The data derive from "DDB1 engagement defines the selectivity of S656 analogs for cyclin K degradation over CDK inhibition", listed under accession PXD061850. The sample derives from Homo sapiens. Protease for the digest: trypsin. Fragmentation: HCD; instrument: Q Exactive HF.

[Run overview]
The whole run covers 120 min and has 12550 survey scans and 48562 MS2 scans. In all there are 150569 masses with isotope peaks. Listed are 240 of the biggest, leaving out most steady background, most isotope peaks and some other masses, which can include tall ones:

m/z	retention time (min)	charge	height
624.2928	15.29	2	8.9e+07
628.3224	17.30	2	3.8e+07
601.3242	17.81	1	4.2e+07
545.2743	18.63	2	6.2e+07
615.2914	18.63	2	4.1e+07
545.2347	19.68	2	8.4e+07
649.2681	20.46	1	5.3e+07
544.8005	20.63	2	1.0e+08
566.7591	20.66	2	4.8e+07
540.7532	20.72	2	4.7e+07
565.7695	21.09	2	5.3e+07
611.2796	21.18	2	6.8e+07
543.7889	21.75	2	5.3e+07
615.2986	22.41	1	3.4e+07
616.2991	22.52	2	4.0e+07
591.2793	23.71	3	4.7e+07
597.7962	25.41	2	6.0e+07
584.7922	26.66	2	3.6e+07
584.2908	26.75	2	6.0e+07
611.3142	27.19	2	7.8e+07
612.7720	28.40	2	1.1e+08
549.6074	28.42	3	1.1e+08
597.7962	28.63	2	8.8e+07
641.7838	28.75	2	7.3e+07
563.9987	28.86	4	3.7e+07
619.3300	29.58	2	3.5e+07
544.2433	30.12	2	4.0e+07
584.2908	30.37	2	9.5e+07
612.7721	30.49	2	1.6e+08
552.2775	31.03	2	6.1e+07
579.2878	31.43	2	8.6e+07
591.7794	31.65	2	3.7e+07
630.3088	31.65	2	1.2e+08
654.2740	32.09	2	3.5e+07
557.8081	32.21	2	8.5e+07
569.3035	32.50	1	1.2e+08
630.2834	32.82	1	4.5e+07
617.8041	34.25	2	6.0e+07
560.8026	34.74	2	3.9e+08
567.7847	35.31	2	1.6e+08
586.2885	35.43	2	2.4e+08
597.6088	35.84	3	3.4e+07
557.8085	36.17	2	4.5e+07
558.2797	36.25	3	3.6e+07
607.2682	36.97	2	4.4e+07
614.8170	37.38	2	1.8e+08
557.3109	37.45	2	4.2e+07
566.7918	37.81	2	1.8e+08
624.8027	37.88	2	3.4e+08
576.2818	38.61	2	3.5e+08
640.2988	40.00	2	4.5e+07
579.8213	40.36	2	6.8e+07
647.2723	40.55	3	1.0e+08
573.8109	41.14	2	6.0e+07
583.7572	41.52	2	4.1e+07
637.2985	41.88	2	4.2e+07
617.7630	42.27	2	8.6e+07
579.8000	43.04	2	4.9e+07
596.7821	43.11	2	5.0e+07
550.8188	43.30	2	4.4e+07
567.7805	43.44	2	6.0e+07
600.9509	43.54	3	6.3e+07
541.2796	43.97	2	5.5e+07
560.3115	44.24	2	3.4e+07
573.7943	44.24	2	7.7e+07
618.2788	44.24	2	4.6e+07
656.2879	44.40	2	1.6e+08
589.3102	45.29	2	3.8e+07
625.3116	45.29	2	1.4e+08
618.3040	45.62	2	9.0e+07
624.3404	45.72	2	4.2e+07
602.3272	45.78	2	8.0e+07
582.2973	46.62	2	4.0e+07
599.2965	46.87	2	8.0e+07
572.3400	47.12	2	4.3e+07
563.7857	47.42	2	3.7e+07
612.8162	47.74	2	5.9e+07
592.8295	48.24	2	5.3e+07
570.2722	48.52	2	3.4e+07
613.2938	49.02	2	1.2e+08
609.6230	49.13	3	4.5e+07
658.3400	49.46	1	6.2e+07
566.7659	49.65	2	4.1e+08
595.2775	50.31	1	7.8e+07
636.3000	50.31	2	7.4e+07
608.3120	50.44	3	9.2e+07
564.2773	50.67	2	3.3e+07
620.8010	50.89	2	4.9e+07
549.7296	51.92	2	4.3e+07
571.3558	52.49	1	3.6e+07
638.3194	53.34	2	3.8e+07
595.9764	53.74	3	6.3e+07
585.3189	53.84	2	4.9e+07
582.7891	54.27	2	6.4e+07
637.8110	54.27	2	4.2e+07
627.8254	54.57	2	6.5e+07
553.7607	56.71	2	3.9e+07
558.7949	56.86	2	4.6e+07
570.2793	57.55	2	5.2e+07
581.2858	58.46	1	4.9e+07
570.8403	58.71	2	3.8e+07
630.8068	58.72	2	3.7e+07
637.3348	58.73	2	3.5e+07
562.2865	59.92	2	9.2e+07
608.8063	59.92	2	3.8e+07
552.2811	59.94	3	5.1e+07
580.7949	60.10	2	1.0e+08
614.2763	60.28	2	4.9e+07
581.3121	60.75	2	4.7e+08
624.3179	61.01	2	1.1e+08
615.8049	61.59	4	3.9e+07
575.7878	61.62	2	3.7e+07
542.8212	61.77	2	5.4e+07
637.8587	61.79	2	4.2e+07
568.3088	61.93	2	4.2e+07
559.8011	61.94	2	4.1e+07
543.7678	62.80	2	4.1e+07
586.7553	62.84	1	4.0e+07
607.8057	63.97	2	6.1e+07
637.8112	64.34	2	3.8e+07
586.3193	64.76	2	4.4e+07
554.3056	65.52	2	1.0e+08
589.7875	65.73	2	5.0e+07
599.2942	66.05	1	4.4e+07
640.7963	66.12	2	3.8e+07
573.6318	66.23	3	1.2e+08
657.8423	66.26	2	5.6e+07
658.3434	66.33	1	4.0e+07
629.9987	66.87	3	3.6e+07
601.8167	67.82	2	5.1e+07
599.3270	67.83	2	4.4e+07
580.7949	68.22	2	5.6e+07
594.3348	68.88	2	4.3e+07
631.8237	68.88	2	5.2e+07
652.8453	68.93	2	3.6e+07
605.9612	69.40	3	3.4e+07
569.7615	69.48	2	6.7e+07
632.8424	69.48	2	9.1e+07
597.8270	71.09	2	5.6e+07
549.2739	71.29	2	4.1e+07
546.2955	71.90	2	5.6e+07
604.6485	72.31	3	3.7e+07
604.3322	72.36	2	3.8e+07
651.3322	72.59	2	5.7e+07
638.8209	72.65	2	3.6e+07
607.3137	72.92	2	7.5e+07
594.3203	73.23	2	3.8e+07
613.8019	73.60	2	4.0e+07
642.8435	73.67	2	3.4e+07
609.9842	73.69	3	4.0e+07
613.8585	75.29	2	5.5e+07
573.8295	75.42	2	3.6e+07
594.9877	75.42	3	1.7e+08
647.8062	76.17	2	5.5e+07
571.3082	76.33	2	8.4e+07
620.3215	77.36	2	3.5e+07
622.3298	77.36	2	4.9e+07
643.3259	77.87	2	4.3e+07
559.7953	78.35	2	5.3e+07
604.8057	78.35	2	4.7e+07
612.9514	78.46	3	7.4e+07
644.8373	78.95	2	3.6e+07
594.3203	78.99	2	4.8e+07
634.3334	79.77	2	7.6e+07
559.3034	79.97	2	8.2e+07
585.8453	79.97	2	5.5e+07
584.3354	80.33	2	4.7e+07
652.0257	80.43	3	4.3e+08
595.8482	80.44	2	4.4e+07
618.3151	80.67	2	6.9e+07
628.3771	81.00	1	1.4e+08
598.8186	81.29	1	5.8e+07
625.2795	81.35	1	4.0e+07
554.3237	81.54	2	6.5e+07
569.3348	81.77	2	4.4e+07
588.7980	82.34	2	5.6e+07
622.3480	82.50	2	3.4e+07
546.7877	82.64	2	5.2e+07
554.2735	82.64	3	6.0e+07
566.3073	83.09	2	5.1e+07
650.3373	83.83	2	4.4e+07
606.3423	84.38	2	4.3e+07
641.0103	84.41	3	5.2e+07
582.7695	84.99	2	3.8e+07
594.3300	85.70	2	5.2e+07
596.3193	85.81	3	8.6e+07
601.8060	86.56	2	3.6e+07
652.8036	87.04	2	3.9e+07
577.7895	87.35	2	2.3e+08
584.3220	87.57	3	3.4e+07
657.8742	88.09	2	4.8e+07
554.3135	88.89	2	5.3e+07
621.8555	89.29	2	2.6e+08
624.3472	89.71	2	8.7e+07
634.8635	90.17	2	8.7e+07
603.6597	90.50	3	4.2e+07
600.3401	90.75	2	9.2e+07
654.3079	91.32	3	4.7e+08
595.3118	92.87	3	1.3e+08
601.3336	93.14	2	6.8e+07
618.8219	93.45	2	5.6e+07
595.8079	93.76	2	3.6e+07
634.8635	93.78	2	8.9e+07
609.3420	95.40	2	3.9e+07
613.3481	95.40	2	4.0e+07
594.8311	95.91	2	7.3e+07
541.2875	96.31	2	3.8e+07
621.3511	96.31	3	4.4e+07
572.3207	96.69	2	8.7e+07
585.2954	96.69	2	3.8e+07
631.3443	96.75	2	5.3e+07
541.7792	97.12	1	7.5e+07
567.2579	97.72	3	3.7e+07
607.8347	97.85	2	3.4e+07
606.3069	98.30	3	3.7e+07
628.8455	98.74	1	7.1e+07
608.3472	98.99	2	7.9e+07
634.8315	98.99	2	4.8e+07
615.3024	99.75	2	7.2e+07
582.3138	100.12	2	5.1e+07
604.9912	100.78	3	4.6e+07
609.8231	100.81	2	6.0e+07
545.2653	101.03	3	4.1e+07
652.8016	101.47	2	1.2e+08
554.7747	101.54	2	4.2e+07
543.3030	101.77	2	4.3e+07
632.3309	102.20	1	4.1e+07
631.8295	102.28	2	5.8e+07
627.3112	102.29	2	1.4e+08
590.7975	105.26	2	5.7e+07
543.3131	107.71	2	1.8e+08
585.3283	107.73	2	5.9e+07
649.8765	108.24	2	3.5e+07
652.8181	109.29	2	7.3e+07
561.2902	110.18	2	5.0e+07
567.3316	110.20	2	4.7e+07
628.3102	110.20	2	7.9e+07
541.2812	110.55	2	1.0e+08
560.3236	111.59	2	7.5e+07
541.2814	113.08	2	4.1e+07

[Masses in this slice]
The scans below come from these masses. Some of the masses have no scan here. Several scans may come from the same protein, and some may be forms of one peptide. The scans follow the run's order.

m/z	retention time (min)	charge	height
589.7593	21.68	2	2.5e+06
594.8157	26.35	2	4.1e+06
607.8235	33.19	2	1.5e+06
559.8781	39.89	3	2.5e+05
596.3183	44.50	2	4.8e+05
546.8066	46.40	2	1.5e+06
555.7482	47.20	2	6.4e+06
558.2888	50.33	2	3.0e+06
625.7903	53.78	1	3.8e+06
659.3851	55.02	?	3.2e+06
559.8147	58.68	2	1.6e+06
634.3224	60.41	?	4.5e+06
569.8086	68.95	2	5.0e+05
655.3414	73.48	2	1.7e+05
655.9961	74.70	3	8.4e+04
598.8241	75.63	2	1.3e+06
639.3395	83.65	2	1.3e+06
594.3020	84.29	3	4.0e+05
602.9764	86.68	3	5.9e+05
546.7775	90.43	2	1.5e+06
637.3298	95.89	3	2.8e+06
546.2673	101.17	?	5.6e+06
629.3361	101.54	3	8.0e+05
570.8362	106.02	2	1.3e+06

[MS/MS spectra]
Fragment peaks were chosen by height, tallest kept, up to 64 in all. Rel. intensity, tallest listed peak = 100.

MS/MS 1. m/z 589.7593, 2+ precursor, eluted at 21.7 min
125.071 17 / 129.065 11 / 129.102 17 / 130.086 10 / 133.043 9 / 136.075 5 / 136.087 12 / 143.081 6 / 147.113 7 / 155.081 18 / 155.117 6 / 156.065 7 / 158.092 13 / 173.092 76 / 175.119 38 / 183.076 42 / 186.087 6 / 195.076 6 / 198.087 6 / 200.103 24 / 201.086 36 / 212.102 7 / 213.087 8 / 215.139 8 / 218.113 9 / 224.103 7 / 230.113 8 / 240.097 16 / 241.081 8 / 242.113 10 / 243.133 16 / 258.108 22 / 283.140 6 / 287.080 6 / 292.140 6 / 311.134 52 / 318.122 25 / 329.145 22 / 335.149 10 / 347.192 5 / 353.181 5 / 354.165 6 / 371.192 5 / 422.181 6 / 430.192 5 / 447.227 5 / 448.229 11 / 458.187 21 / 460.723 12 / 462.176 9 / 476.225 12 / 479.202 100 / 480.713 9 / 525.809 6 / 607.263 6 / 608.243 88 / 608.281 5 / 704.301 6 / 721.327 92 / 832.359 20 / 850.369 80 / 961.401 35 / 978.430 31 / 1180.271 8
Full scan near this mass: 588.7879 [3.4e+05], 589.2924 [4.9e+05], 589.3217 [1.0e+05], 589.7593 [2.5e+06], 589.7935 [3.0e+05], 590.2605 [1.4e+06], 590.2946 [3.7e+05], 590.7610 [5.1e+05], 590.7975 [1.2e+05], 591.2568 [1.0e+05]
Interpreted peaks: 175.119 y1 | 335.149 y2 | 422.181 y3 | 479.202 y4 | 608.243 y5 | 721.327 y6 | 850.369 y7 | 978.430 y8 | 201.086 b2 | 329.145 b3 | 458.187 b4 | 158.092 y1-17 | 318.122 y2-17 | 462.176 y4-17 | 704.301 y6-17 | 832.359 y7-18 | 961.401 y8-17 | 480.713 y8-18^2 | 183.076 b2-18 | 311.134 b3-18 | 173.092 a2 | 430.192 a4 | 215.139 int. EL-28 | 230.113 int. QE-28 | 240.097 int. QE-18 | 243.133 int. EL | 258.108 int. QE | 353.181 int. QEL-18 | 371.192 int. QEL | 133.043 imm C(cam)
Proposed sequence: [Delta:H(2)C(2)]-SSQELEGSC[Carbamidomethyl]R
Estimated probability: 0.90
Lower-ranked matches: none

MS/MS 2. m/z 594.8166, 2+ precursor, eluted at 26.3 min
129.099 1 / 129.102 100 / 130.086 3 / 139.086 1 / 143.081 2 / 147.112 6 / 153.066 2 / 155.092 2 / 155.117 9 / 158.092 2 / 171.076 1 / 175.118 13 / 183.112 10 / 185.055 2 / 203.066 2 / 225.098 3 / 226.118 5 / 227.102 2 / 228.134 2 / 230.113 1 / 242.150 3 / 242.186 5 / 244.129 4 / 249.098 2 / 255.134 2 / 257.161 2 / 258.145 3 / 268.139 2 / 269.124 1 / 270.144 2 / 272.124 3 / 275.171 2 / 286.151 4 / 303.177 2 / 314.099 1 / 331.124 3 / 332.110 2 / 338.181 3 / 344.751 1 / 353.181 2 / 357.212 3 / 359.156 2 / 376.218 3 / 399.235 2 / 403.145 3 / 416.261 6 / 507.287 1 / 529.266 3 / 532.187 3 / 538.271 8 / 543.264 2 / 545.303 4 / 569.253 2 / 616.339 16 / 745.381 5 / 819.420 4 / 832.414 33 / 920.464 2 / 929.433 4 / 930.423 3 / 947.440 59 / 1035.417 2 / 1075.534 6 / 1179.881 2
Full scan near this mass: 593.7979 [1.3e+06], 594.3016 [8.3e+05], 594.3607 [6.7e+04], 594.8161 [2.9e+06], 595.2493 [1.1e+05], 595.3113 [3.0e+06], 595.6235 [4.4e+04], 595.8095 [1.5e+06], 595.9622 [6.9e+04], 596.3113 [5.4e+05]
Interpreted peaks: 175.118 y1 | 303.177 y2 | 416.261 y3 | 545.303 y4 | 616.339 y5 | 745.381 y6 | 832.414 y7 | 947.440 y8 | 1075.534 y9 | 538.271 y9^2 | 242.186 b2 | 357.212 b3 | 158.092 y1-17 | 286.151 y2-17 | 399.235 y3-17 | 929.433 y8-18 | 529.266 y9-18^2 | 185.055 int. DS-18 | 203.066 int. DS | 242.150 int. LQ | 244.129 int. KD | 314.099 int. DSE-18 | 332.110 int. DSE | 403.145 int. DSEA
Proposed sequence: LKDSEAELQR
Estimated probability: 0.99
Lower-ranked matches: none

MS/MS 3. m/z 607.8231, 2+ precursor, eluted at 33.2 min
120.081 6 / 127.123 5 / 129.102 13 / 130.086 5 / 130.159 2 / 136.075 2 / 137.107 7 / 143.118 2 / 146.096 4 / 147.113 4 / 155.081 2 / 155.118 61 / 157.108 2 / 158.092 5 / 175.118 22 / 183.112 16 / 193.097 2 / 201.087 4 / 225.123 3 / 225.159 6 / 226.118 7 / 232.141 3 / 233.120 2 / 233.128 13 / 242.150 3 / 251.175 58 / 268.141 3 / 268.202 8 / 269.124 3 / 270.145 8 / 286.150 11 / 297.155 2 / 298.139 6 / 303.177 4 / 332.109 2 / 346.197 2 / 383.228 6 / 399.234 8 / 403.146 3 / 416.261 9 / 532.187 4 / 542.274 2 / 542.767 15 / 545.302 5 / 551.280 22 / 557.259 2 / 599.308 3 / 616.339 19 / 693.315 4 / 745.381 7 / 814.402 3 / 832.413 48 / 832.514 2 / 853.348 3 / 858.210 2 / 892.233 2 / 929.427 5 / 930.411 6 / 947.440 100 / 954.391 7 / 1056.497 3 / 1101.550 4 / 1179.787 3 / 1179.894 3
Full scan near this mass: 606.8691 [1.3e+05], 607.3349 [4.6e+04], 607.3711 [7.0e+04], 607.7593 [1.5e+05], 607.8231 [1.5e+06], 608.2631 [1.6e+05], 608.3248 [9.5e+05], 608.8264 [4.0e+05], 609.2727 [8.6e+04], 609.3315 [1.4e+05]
Interpreted peaks: none made
Proposed sequence: not identified

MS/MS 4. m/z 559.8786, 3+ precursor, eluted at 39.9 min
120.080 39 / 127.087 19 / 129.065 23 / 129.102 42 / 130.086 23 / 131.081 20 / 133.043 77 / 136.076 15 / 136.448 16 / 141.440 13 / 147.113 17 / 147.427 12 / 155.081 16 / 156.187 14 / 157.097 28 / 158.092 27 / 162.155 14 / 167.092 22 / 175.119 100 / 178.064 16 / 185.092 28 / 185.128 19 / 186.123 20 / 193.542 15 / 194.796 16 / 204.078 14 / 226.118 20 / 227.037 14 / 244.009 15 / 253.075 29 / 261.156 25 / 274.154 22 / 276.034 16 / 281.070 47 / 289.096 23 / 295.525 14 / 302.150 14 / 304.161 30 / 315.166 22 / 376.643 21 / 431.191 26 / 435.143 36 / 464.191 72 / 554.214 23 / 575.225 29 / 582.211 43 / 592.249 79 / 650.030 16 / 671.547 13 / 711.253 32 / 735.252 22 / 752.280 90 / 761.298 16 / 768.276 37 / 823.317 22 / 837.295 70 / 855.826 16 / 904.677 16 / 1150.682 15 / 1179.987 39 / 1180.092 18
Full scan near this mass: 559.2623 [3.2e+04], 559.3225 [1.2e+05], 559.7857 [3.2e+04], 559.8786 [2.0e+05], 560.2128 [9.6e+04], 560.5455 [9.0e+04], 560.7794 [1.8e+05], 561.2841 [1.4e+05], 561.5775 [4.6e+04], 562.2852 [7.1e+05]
Interpreted peaks: 175.119 y1 | 304.161 y2 | 464.191 y3 | 592.249 y4 | 752.280 y5 | 376.643 y5^2 | 823.317 y6 | 281.070 b2 | 435.143 b4 | 582.211 b5 | 711.253 b6 | 768.276 b7 | 158.092 y1-17 | 575.225 y4-17 | 735.252 y5-17 | 837.295 b8-18 | 253.075 a2 | 554.214 a5 | 127.087 int. PG-28 | 155.081 int. PG | 289.096 int. C[Carbamidomethyl]Q | 302.150 int. PGF | 431.191 int. PGFE | 120.080 imm F | 133.043 imm C(cam)
Proposed sequence: C[Pyro-carbamidomethyl]HPGFEGSAC[Carbamidomethyl]QC[Carbamidomethyl]ER
Estimated probability: 0.75
Lower-ranked matches: something unlisted, probability 0.25

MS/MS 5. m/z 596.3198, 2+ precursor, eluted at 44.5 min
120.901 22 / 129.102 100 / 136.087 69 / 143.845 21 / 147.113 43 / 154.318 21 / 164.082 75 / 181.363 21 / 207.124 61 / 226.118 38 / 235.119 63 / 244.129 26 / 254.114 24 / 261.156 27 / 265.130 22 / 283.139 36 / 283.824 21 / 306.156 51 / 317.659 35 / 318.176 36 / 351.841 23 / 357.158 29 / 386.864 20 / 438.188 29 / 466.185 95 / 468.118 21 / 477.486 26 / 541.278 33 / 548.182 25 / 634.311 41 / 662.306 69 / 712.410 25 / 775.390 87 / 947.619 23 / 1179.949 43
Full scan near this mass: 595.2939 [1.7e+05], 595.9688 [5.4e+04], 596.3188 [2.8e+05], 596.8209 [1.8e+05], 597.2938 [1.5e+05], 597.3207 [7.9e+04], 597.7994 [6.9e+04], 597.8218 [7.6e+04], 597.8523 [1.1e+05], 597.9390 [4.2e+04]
Interpreted peaks: 147.113 y1 | 261.156 y2 | 318.176 y3 | 164.082 b1 | 235.119 b2 | 306.156 b3 | 466.185 b4 | 662.306 b6 | 775.390 b7 | 129.102 y1-18 | 244.129 y2-17 | 136.087 a1 | 207.124 a2 | 438.188 a4 | 634.311 a6 | 357.158 int. C[Carbamidomethyl]PV
Proposed sequence: [Delta:H(2)C(2)]-HAAC[Carbamidomethyl]PVLVGNK
Estimated probability: 0.90
Lower-ranked matches: none

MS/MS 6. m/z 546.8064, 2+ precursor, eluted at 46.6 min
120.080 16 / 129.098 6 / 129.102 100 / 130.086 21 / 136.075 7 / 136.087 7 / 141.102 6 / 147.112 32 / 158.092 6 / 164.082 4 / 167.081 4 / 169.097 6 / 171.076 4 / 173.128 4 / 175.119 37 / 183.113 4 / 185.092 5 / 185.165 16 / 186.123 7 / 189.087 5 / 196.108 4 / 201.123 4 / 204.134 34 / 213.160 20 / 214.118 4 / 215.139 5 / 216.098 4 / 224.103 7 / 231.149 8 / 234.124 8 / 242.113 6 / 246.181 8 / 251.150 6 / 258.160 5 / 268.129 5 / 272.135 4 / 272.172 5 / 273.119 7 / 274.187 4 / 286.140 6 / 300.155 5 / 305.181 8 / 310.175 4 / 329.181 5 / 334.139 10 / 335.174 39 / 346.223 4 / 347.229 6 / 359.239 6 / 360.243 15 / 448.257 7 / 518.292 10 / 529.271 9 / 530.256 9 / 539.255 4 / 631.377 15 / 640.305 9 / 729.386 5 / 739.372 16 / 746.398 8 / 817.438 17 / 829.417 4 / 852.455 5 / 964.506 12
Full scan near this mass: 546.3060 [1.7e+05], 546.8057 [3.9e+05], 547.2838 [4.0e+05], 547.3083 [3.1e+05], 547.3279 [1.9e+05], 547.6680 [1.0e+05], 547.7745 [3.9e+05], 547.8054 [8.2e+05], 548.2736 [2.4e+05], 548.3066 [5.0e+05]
Interpreted peaks: 147.112 y1 | 246.181 y2 | 347.229 y3 | 518.292 y5 | 631.377 y6 | 746.398 y7 | 817.438 y8 | 964.506 y9 | 129.102 y1-18 | 130.086 y1-17 | 258.160 b2-18 | 829.417 b8-18 | 273.119 int. GNT | 286.140 int. DIG | 300.155 int. ADI | 334.139 int. FAD | 120.080 imm F
Proposed sequence: KFADIGNTVK
Estimated probability: 0.99
Lower-ranked matches: none

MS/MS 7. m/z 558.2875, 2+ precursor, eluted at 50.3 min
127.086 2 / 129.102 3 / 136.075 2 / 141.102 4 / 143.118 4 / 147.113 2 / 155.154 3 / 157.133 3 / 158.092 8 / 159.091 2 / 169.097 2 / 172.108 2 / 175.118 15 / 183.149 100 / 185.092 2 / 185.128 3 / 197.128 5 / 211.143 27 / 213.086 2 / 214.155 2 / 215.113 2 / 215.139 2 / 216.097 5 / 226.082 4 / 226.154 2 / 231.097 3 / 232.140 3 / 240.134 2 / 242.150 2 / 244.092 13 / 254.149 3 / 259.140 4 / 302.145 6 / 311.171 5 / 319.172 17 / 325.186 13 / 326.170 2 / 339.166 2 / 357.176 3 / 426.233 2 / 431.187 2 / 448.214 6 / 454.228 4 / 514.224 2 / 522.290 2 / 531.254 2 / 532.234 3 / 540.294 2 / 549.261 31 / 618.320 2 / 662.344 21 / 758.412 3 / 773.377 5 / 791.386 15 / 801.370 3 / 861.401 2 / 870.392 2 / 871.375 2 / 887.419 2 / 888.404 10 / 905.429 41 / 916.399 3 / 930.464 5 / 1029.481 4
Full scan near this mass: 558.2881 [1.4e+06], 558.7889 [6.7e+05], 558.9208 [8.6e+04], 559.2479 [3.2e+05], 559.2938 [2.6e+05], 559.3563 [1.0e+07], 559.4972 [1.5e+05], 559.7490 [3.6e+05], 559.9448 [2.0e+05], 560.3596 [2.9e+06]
Interpreted peaks: 175.118 y1 | 232.140 y2 | 319.172 y3 | 448.214 y4 | 549.261 y5 | 662.344 y6 | 791.386 y7 | 905.429 y8 | 211.143 b2 | 325.186 b3 | 454.228 b4 | 158.092 y1-17 | 215.113 y2-17 | 302.145 y3-17 | 431.187 y4-17 | 531.254 y5-18 | 532.234 y5-17 | 773.377 y7-18 | 887.419 y8-18 | 888.404 y8-17 | 183.149 a2 | 426.233 a4 | 197.128 int. IT-18 | 213.086 int. TE-18 | 215.139 int. IT | 216.097 int. NE-28 | 226.082 int. NE-18 | 231.097 int. TE | 244.092 int. NE | 339.166 int. LNE-18 | 357.176 int. LNE
Proposed sequence: [Delta:H(2)C(2)]-ALNEITESGR
Estimated probability: 0.85
Lower-ranked matches: something unlisted, probability 0.15

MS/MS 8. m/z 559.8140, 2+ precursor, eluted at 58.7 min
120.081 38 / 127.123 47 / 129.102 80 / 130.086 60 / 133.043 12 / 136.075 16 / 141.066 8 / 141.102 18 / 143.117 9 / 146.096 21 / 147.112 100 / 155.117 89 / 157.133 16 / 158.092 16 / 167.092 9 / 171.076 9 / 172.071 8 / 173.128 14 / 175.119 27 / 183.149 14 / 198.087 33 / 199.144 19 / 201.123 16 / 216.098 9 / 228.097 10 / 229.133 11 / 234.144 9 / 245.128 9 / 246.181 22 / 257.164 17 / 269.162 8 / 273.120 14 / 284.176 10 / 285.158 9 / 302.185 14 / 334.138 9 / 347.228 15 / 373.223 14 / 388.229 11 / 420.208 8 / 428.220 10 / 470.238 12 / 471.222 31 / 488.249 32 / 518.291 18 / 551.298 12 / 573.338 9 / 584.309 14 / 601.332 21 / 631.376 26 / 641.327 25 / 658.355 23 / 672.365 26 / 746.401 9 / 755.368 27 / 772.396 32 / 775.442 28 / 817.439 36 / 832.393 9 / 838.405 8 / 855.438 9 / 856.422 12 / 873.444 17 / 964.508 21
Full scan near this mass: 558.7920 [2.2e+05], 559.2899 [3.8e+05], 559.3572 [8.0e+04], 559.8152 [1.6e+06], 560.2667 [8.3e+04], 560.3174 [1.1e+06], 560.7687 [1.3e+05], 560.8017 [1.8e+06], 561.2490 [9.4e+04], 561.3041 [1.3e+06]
Relative to scan 6, this peptide measures about 26.02 Da heavier. Shared peaks include scan 6's y1, y2, y3, y5, y6, y7, y8 and y9.
Interpreted peaks: 147.112 y1 | 246.181 y2 | 347.228 y3 | 518.291 y5 | 631.376 y6 | 746.401 y7 | 817.439 y8 | 964.508 y9 | 155.117 b1 | 302.185 b2 | 373.223 b3 | 488.249 b4 | 601.332 b5 | 658.355 b6 | 772.396 b7 | 873.444 b8 | 129.102 y1-18 | 130.086 y1-17 | 284.176 b2-18 | 285.158 b2-17 | 470.238 b4-18 | 471.222 b4-17 | 584.309 b5-17 | 641.327 b6-17 | 755.368 b7-17 | 855.438 b8-18 | 856.422 b8-17 | 428.220 b8-18^2 | 127.123 a1 | 573.338 a5 | 551.298 precursor-17^2 | 172.071 int. GN | 173.128 int. TV-28 | 198.087 int. NT-18 | 201.123 int. TV | 216.098 int. NT | 273.120 int. GNT | 334.138 int. FAD | 120.081 imm F
Proposed sequence: [Delta:H(2)C(2)]-KFADIGNTVK
Estimated probability: 0.90
Lower-ranked matches: none

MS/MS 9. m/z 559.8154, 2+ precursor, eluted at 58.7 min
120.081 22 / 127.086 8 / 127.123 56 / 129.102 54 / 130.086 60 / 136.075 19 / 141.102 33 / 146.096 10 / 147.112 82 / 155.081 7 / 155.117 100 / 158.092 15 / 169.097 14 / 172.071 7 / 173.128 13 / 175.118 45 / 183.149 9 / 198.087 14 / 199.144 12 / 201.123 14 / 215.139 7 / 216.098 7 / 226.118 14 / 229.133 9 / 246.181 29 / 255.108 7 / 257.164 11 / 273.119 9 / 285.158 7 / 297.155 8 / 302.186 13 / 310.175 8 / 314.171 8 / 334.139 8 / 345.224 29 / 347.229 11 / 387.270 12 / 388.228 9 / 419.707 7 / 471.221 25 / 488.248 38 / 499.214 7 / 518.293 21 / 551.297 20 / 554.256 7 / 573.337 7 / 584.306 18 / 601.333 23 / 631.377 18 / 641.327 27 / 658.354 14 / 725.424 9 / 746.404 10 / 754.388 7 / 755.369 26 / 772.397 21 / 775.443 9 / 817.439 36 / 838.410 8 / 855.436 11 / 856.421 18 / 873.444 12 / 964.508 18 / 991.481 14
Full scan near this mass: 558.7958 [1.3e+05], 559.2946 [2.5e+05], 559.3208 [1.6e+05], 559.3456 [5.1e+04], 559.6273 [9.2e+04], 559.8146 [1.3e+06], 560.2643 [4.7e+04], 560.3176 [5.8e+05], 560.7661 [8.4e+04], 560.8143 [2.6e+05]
Same precursor as scan 8 and at about the same time. Shared peaks include scan 8's y1, y2, y3, y5, y6, y7, y8 and y9.
Interpreted peaks: 147.112 y1 | 246.181 y2 | 347.229 y3 | 518.293 y5 | 631.377 y6 | 746.404 y7 | 817.439 y8 | 964.508 y9 | 155.117 b1 | 302.186 b2 | 488.248 b4 | 601.333 b5 | 658.354 b6 | 772.397 b7 | 873.444 b8 | 129.102 y1-18 | 130.086 y1-17 | 285.158 b2-17 | 471.221 b4-17 | 584.306 b5-17 | 641.327 b6-17 | 754.388 b7-18 | 755.369 b7-17 | 855.436 b8-18 | 856.421 b8-17 | 127.123 a1 | 345.224 a3 | 573.337 a5 | 551.297 precursor-17^2 | 172.071 int. GN | 173.128 int. TV-28 | 198.087 int. NT-18 | 201.123 int. TV | 216.098 int. NT | 255.108 int. GNT-18 | 273.119 int. GNT | 334.139 int. FAD | 120.081 imm F
Proposed sequence: [Delta:H(2)C(2)]-KFADIGNTVK
Estimated probability: 0.90
Lower-ranked matches: none

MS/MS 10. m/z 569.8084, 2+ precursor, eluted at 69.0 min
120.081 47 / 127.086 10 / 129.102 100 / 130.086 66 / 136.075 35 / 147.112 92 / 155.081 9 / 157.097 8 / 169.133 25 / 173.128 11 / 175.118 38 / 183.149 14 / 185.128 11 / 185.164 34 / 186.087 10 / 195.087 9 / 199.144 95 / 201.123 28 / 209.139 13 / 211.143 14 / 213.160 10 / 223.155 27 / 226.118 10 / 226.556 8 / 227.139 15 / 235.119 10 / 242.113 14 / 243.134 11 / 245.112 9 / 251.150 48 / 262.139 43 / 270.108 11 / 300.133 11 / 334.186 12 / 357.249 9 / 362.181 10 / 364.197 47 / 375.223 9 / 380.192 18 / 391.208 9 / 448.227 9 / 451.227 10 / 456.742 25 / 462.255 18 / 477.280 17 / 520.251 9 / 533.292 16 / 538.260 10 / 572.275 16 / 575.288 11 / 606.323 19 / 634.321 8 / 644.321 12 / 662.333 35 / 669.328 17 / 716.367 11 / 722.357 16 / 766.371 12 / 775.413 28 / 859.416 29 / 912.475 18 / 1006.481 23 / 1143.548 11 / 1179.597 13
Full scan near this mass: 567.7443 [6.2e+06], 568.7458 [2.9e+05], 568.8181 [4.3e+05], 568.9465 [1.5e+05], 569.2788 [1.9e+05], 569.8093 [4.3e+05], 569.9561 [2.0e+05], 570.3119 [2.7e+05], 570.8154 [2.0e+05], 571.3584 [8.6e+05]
Interpreted peaks: 147.112 y1 | 262.139 y2 | 375.223 y3 | 462.255 y4 | 533.292 y5 | 662.333 y6 | 775.413 y7 | 912.475 y8 | 456.742 y8^2 | 227.139 b2 | 364.197 b3 | 477.280 b4 | 606.323 b5 | 129.102 y1-18 | 130.086 y1-17 | 245.112 y2-17 | 644.321 y6-18 | 448.227 y8-17^2 | 199.144 a2 | 173.128 int. SL-28 | 201.123 int. SL | 223.155 int. LH-28 | 243.134 int. LE | 251.150 int. LH | 362.181 int. HLE-18 | 380.192 int. HLE | 451.227 int. HLEA
Proposed sequence: [Delta:H(2)C(2)]-SLHLEASLDK
Estimated probability: 0.90
Lower-ranked matches: none

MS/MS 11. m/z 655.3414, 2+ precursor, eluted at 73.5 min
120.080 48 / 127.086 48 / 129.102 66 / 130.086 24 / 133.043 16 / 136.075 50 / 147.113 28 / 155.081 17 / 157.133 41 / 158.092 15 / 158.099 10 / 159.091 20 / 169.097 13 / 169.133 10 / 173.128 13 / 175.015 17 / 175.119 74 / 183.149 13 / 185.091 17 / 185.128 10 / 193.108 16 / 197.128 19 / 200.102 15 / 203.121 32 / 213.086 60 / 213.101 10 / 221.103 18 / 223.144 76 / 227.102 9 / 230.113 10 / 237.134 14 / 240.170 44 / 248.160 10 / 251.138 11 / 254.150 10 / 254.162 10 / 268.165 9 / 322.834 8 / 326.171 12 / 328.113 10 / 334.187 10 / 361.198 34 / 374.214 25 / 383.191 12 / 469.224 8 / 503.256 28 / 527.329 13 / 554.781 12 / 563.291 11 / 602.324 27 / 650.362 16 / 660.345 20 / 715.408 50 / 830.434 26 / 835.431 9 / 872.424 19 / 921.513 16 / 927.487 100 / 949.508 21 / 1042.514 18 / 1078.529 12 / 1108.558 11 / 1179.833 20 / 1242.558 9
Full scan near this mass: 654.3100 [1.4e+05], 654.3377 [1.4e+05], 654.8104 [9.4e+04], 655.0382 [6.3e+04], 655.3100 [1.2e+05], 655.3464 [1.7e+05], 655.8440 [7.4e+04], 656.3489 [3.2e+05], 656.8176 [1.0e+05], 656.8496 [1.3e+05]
Interpreted peaks: 175.119 y1 | 374.214 y3 | 503.256 y4 | 602.324 y5 | 715.408 y6 | 830.434 y7 | 927.487 y8 | 1042.514 y9 | 155.081 b1 | 268.165 b2 | 383.191 b3 | 158.092 y1-17 | 251.138 b2-17 | 127.086 a1 | 240.170 a2 | 326.171 int. LDP | 328.113 int. DPD
Proposed sequence: [Delta:H(2)C(2)]-QLDPDLVEAQR
Estimated probability: 0.90
Lower-ranked matches: none

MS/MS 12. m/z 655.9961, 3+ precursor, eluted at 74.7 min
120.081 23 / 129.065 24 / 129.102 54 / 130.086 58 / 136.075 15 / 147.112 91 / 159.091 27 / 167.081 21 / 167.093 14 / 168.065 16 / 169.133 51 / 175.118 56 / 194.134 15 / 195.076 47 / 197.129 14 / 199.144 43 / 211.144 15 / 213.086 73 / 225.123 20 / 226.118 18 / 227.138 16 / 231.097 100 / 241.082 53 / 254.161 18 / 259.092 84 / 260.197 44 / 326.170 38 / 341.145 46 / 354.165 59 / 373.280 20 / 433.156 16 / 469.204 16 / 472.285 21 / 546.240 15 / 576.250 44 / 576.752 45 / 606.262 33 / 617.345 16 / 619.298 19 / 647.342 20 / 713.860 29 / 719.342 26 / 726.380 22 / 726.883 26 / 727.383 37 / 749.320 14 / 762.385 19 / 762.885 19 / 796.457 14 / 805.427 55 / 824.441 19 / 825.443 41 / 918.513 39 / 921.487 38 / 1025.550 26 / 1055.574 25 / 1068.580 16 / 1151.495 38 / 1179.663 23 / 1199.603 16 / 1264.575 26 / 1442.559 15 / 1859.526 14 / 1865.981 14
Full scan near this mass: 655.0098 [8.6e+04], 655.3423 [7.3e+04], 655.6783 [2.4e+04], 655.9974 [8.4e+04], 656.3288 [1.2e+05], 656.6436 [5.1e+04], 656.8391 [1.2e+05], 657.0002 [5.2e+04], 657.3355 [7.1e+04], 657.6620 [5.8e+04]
Interpreted peaks: 147.112 y1 | 260.197 y2 | 373.280 y3 | 617.345 y5 | 805.427 y7 | 918.513 y8 | 1055.574 y9 | 713.860 y12^2 | 762.385 y13^2 | 259.092 b2 | 129.102 y1-18 | 130.086 y1-17 | 647.342 y11-18^2 | 241.082 b2-18 | 354.165 b3-18 | 231.097 a2 | 341.145 int. PDQ | 433.156 int. STED | 469.204 int. PDQQ | 606.262 int. PDQQH | 719.342 int. PDQQHL | 762.885 y13^2+i
Proposed sequence: EELAPDQQHLSTEDLIK
Estimated probability: 0.99
Lower-ranked matches: none

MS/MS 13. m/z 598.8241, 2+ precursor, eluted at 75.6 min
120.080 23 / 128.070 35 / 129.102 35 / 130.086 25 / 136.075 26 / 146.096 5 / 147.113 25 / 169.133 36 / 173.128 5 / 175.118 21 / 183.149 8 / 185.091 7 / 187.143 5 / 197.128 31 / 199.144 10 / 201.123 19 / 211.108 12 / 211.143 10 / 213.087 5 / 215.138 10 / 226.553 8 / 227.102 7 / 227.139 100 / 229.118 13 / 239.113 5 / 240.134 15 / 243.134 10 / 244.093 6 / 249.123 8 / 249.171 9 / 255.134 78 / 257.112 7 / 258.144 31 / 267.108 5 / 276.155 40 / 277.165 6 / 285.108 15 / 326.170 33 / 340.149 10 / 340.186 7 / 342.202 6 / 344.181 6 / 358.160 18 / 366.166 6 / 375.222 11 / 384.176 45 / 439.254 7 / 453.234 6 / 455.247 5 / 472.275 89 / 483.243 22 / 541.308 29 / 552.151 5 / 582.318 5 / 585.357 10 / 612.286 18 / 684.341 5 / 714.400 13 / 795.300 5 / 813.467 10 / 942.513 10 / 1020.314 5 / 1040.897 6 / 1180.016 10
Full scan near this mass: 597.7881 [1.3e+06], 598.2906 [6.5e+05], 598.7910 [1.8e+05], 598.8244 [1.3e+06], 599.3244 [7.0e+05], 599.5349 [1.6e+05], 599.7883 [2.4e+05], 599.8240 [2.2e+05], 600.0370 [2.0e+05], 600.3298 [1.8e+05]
Interpreted peaks: 147.113 y1 | 276.155 y2 | 375.222 y3 | 472.275 y4 | 585.357 y5 | 714.400 y6 | 813.467 y7 | 942.513 y8 | 255.134 b2 | 384.176 b3 | 483.243 b4 | 612.286 b5 | 129.102 y1-18 | 130.086 y1-17 | 258.144 y2-18 | 455.247 y4-17 | 366.166 b3-18 | 227.139 a2 | 169.133 int. PV-28 | 183.149 int. LP-28 | 197.128 int. PV | 201.123 int. EV-28 | 211.108 int. EV-18 | 211.143 int. LP | 215.138 int. EL-28 | 229.118 int. EV | 243.134 int. EL | 326.170 int. PVE | 340.149 int. EEV-18 | 340.186 int. ELP | 342.202 int. VEL | 358.160 int. EEV | 439.254 int. VELP
Proposed sequence: [Delta:H(2)C(2)]-VEEVELPVEK
Estimated probability: 0.90
Lower-ranked matches: none

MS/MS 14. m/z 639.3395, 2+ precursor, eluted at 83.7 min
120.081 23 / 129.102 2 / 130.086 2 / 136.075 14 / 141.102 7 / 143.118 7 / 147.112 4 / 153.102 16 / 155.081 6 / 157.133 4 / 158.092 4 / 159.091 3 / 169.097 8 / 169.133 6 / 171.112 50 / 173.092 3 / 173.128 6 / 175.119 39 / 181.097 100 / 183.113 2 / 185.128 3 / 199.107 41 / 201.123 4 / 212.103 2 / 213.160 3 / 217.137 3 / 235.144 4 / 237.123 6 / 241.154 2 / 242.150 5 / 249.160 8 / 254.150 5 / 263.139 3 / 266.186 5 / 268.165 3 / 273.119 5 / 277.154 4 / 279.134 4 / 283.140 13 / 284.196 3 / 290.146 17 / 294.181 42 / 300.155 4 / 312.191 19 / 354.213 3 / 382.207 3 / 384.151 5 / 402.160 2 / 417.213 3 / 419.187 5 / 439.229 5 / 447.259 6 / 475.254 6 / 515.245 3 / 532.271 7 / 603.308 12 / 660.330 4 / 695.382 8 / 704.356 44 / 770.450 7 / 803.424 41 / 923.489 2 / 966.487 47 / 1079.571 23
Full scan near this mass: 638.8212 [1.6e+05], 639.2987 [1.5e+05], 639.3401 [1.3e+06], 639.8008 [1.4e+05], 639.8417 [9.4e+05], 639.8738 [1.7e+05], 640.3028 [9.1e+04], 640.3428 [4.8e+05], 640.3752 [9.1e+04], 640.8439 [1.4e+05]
Interpreted peaks: 175.119 y1 | 290.146 y2 | 419.187 y3 | 532.271 y4 | 603.308 y5 | 704.356 y6 | 803.424 y7 | 966.487 y8 | 1079.571 y9 | 199.107 b2 | 312.191 b3 | 475.254 b4 | 158.092 y1-17 | 273.119 y2-17 | 402.160 y3-17 | 515.245 y4-17 | 181.097 b2-18 | 294.181 b3-18 | 171.112 a2 | 284.196 a3 | 447.259 a4 | 155.081 int. TA-18 | 157.133 int. AI-28 | 173.092 int. TA | 173.128 int. VT-28 | 183.113 int. VT-18 | 185.128 int. AI | 201.123 int. VT | 235.144 int. YV-28 | 249.160 int. LY-28 | 263.139 int. YV | 277.154 int. LY | 136.075 imm Y
Proposed sequence: [Delta:H(2)C(2)]-ATLYVTAIEDR
Estimated probability: 0.85
Lower-ranked matches: something unlisted, probability 0.15

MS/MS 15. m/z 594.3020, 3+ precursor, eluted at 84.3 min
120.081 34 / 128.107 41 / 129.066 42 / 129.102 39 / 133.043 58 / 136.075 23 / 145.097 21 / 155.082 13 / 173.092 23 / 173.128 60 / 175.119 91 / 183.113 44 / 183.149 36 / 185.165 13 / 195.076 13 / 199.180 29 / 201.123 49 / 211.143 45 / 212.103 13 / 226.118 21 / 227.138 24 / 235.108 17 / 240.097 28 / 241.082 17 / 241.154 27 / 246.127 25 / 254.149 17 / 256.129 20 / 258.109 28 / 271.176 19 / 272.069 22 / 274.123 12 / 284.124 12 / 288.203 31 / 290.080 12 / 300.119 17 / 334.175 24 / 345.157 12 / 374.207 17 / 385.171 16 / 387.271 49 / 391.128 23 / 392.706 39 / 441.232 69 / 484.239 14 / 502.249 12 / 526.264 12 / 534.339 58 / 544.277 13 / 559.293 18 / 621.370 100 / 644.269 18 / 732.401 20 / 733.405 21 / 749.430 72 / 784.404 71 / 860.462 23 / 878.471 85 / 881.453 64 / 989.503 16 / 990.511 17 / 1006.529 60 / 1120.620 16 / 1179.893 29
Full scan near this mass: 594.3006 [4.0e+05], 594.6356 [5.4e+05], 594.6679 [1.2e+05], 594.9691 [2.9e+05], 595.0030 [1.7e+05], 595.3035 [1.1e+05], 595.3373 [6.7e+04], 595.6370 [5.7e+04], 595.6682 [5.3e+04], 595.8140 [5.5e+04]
Interpreted peaks: 175.119 y1 | 288.203 y2 | 387.271 y3 | 534.339 y4 | 621.370 y5 | 749.430 y6 | 878.471 y7 | 1006.529 y8 | 201.123 b2 | 502.249 b5 | 271.176 y2-17 | 732.401 y6-17 | 860.462 y7-18 | 989.503 y8-17 | 183.113 b2-18 | 254.149 b3-18 | 484.239 b5-18 | 644.269 b6-18 | 173.128 a2 | 145.097 int. TA-28 | 155.082 int. TA-18 | 173.092 int. TA | 235.108 int. SF | 240.097 int. QE-18 | 246.127 int. C[Carbamidomethyl]I-28 | 258.109 int. QE | 272.069 int. EC[Carbamidomethyl]-18 | 274.123 int. C[Carbamidomethyl]I | 290.080 int. EC[Carbamidomethyl] | 334.175 int. SFV | 391.128 int. TEC[Carbamidomethyl] | 120.081 imm F | 133.043 imm C(cam) | 990.511 y8-17+i
Proposed sequence: VTATEC[Carbamidomethyl]IQEQSFVIR
Estimated probability: 0.99
Lower-ranked matches: none

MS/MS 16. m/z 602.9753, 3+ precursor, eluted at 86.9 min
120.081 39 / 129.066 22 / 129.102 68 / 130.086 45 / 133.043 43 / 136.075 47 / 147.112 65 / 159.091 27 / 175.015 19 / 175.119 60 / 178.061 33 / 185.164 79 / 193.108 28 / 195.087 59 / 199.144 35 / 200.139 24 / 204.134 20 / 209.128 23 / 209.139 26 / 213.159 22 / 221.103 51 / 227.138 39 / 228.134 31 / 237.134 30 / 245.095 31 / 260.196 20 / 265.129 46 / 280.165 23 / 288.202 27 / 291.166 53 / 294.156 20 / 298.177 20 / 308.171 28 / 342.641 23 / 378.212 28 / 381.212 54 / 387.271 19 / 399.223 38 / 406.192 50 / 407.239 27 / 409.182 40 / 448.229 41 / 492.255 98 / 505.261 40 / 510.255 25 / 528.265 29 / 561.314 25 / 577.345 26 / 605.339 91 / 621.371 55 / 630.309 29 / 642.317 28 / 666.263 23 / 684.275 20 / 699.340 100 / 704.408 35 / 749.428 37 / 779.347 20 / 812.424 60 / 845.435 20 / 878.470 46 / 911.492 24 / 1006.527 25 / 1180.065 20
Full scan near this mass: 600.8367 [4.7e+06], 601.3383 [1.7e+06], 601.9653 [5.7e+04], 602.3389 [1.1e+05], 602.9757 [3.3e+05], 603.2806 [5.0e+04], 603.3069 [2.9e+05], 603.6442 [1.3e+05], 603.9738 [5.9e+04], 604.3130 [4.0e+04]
Relative to scan 15, the neutral mass is about 26.02 Da heavier. Shared peaks include scan 15's y1, y2, y3, y5, y6, y7 and y8. Shifted by that mass: scan 15's b2 to 227.138, b5 to 528.265.
Interpreted peaks: 175.119 y1 | 288.202 y2 | 387.271 y3 | 621.371 y5 | 749.428 y6 | 878.470 y7 | 1006.527 y8 | 227.138 b2 | 298.177 b3 | 399.223 b4 | 528.265 b5 | 209.128 b2-18 | 280.165 b3-18 | 381.212 b4-18 | 510.255 b5-18 | 199.144 a2 | 120.081 imm F | 133.043 imm C(cam)
Proposed sequence: [Delta:H(2)C(2)]-VTATEC[Carbamidomethyl]IQEQSFVIR
Estimated probability: 0.90
Lower-ranked matches: none

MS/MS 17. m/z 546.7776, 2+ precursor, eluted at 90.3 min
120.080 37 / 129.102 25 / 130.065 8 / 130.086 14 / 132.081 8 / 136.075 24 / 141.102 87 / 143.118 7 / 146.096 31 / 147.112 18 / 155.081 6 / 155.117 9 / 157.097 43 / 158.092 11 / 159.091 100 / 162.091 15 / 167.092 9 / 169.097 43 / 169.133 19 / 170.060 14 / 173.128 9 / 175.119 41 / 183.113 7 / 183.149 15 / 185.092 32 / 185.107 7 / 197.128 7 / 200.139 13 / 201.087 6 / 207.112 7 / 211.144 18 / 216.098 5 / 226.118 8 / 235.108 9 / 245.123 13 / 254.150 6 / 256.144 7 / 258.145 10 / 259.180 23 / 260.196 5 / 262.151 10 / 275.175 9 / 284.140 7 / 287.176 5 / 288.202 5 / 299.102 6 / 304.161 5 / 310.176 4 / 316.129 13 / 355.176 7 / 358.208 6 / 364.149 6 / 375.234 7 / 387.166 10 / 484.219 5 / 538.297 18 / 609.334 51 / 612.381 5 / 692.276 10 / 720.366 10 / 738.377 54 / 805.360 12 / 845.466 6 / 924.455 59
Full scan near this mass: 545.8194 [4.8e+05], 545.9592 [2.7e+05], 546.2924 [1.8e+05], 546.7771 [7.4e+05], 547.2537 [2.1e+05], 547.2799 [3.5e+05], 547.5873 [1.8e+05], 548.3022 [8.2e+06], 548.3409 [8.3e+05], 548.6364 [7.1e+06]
Interpreted peaks: 175.119 y1 | 262.151 y2 | 375.234 y3 | 538.297 y4 | 609.334 y5 | 738.377 y6 | 924.455 y7 | 169.097 b2 | 355.176 b3 | 484.219 b4 | 158.092 y1-17 | 245.123 y2-17 | 358.208 y3-17 | 720.366 y6-18 | 141.102 a2 | 201.087 int. EA | 207.112 int. AY-28 | 235.108 int. AY | 316.129 int. WE | 364.149 int. EAY | 387.166 int. AWE | 136.075 imm Y | 159.091 imm W
Proposed sequence: [Delta:H(2)C(2)]-AAWEAYLSR
Estimated probability: 0.85
Lower-ranked matches: something unlisted, probability 0.15

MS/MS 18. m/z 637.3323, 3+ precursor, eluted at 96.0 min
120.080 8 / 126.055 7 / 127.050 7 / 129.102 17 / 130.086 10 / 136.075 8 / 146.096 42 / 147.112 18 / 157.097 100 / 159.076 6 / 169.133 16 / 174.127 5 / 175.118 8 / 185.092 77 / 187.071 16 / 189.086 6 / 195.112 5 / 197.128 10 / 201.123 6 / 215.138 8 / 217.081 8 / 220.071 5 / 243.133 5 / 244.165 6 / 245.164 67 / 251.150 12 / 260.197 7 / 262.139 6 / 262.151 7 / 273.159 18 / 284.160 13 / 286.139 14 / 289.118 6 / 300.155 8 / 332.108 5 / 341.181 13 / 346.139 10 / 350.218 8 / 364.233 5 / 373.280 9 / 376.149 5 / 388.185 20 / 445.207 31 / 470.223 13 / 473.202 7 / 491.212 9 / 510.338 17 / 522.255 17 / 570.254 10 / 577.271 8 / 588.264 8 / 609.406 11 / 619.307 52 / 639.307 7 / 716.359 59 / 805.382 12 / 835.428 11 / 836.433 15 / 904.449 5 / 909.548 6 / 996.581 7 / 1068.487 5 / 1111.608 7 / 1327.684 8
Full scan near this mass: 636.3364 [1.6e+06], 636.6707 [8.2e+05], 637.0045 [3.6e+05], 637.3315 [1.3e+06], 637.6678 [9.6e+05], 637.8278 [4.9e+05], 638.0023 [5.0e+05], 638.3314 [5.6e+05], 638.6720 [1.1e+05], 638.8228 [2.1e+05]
Interpreted peaks: 147.112 y1 | 260.197 y2 | 373.280 y3 | 510.338 y4 | 609.406 y5 | 909.548 y8 | 996.581 y9 | 1111.608 y10 | 1327.684 y12 | 185.092 b2 | 284.160 b3 | 341.181 b4 | 470.223 b5 | 129.102 y1-18 | 130.086 y1-17 | 157.097 a2 | 286.139 int. VGE | 300.155 int. GEL | 332.108 int. SED | 350.218 int. VHL | 364.233 int. HLI
Proposed sequence: [Delta:H(2)C(2)]-SAVGELSEDSSNVVHLIK
Estimated probability: 0.85
Lower-ranked matches: something unlisted, probability 0.15

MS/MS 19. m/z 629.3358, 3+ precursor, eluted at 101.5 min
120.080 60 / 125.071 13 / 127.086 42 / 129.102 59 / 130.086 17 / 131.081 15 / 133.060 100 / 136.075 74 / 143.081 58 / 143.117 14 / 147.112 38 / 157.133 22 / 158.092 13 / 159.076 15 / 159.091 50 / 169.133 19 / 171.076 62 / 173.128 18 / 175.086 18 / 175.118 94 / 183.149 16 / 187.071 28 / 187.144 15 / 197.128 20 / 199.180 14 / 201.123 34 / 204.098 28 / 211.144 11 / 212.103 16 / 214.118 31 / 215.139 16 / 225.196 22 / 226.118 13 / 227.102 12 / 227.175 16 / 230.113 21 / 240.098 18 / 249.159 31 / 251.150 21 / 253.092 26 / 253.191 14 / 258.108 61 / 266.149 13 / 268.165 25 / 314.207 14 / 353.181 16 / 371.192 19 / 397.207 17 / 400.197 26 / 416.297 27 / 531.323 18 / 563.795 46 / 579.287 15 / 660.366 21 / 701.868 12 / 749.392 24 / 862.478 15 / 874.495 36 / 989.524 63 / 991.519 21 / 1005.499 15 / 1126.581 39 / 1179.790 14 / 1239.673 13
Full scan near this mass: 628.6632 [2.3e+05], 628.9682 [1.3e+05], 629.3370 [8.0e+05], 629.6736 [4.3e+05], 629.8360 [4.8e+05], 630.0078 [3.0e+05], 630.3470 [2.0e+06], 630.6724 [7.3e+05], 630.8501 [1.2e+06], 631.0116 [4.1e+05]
Interpreted peaks: 175.118 y1 | 416.297 y3 | 531.323 y4 | 660.366 y5 | 874.495 y7 | 989.524 y8 | 1126.581 y9 | 563.795 y9^2 | 1239.673 y10 | 701.868 y11^2 | 171.076 b2 | 258.108 b3 | 371.192 b4 | 158.092 y1-17 | 240.098 b3-18 | 353.181 b4-18 | 143.081 a2 | 230.113 a3 | 173.128 int. SL-28 | 187.144 int. TL-28 | 197.128 int. TL-18 | 199.180 int. LL-28 | 201.123 int. SL | 215.139 int. TL | 227.175 int. LL | 251.150 int. LH | 253.092 int. HD | 314.207 int. SLL | 136.075 imm Y
Proposed sequence: [Delta:H(2)C(2)]-SGSLLYLHDTLEDIKR
Estimated probability: 0.80
Lower-ranked matches: something unlisted, probability 0.20

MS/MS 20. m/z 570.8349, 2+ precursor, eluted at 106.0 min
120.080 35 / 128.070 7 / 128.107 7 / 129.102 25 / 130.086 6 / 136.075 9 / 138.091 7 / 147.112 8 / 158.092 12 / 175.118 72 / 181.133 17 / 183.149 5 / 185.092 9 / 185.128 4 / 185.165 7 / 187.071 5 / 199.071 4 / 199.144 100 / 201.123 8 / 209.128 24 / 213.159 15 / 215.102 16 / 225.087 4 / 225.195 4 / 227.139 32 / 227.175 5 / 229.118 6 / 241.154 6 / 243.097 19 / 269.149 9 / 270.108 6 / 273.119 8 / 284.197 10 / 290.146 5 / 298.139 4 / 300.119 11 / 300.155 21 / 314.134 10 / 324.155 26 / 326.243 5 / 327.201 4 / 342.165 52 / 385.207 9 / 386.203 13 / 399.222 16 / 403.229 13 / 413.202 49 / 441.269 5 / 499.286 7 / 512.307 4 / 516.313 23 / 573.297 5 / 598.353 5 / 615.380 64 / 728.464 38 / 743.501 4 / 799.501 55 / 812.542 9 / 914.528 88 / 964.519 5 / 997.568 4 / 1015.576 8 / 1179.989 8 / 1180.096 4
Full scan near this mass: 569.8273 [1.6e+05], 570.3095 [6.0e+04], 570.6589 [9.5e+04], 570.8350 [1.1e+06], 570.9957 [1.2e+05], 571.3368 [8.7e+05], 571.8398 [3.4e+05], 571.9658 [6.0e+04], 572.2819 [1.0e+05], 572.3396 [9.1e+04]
Interpreted peaks: 175.118 y1 | 290.146 y2 | 403.229 y3 | 516.313 y4 | 615.380 y5 | 728.464 y6 | 799.501 y7 | 914.528 y8 | 1015.576 y9 | 227.139 b2 | 342.165 b3 | 413.202 b4 | 158.092 y1-17 | 273.119 y2-17 | 386.203 y3-17 | 499.286 y4-17 | 598.353 y5-17 | 997.568 y9-18 | 209.128 b2-18 | 324.155 b3-18 | 199.144 a2 | 385.207 a4 | 185.128 int. AI | 185.165 int. IV-28 | 187.071 int. DA | 201.123 int. LD-28 | 213.159 int. IV | 227.175 int. LL | 229.118 int. LD | 284.197 int. AIV | 300.155 int. DAI | 326.243 int. IVL | 399.222 int. DAIV | 441.269 int. VLLD
Proposed sequence: [Delta:H(2)C(2)]-VTDAIVLLDR
Estimated probability: 0.90
Lower-ranked matches: none

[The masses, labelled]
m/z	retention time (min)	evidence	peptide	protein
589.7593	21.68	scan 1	[Delta:H(2)C(2)]-SSQELEGSC[Carbamidomethyl]R	ITGB2
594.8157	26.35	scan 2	LKDSEAELQR	SEPTIN7
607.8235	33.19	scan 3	unknown	-
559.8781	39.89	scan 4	C[Pyro-carbamidomethyl]HPGFEGSAC[Carbamidomethyl]QC[Carbamidomethyl]ER (uncertain)	ITGB2, if the peptide is right
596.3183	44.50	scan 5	[Delta:H(2)C(2)]-HAAC[Carbamidomethyl]PVLVGNK	P4HA1
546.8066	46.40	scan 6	KFADIGNTVK	UMPS
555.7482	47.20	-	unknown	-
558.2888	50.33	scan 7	[Delta:H(2)C(2)]-ALNEITESGR	ITGB2
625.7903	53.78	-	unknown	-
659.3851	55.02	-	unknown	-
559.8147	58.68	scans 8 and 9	[Delta:H(2)C(2)]-KFADIGNTVK	UMPS
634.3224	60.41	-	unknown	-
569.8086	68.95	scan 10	[Delta:H(2)C(2)]-SLHLEASLDK	ARRB2
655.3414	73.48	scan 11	[Delta:H(2)C(2)]-QLDPDLVEAQR	VCPIP1
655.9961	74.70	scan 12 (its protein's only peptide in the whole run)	EELAPDQQHLSTEDLIK	CEP76 (rests on one peptide)
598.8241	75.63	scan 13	[Delta:H(2)C(2)]-VEEVELPVEK	PRMT1 (or a close relative)
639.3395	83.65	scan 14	[Delta:H(2)C(2)]-ATLYVTAIEDR	PRMT1
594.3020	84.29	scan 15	VTATEC[Carbamidomethyl]IQEQSFVIR	ITGB2
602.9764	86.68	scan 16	[Delta:H(2)C(2)]-VTATEC[Carbamidomethyl]IQEQSFVIR	ITGB2
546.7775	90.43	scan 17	[Delta:H(2)C(2)]-AAWEAYLSR	UMPS
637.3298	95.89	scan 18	[Delta:H(2)C(2)]-SAVGELSEDSSNVVHLIK	ITGB2
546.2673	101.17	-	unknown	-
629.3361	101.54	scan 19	[Delta:H(2)C(2)]-SGSLLYLHDTLEDIKR (uncertain)	VCPIP1, if the peptide is right
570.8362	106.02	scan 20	[Delta:H(2)C(2)]-VTDAIVLLDR	UMPS

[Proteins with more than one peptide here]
- Scans 1, 7, 15, 16 and 18: 4 peptides of Integrin beta-2 (ITGB2, P05107). These scans cover residues 156-165, 340-357, 415-429 and 489-498 of its 769 residues. Scan 4 may belong here too.
- Scans 6, 8, 9, 17 and 20: 3 peptides of Uridine 5'-monophosphate synthase (UMPS, P11172). These scans cover residues 146-155, 314-323 and 469-477 of its 480 residues.
- Scans 13 and 14: 2 peptides of Protein arginine N-methyltransferase 1 (PRMT1, Q99873). These scans cover residues 146-155 and 196-206 of its 371 residues. 1 of the peptides could also come from a close relative.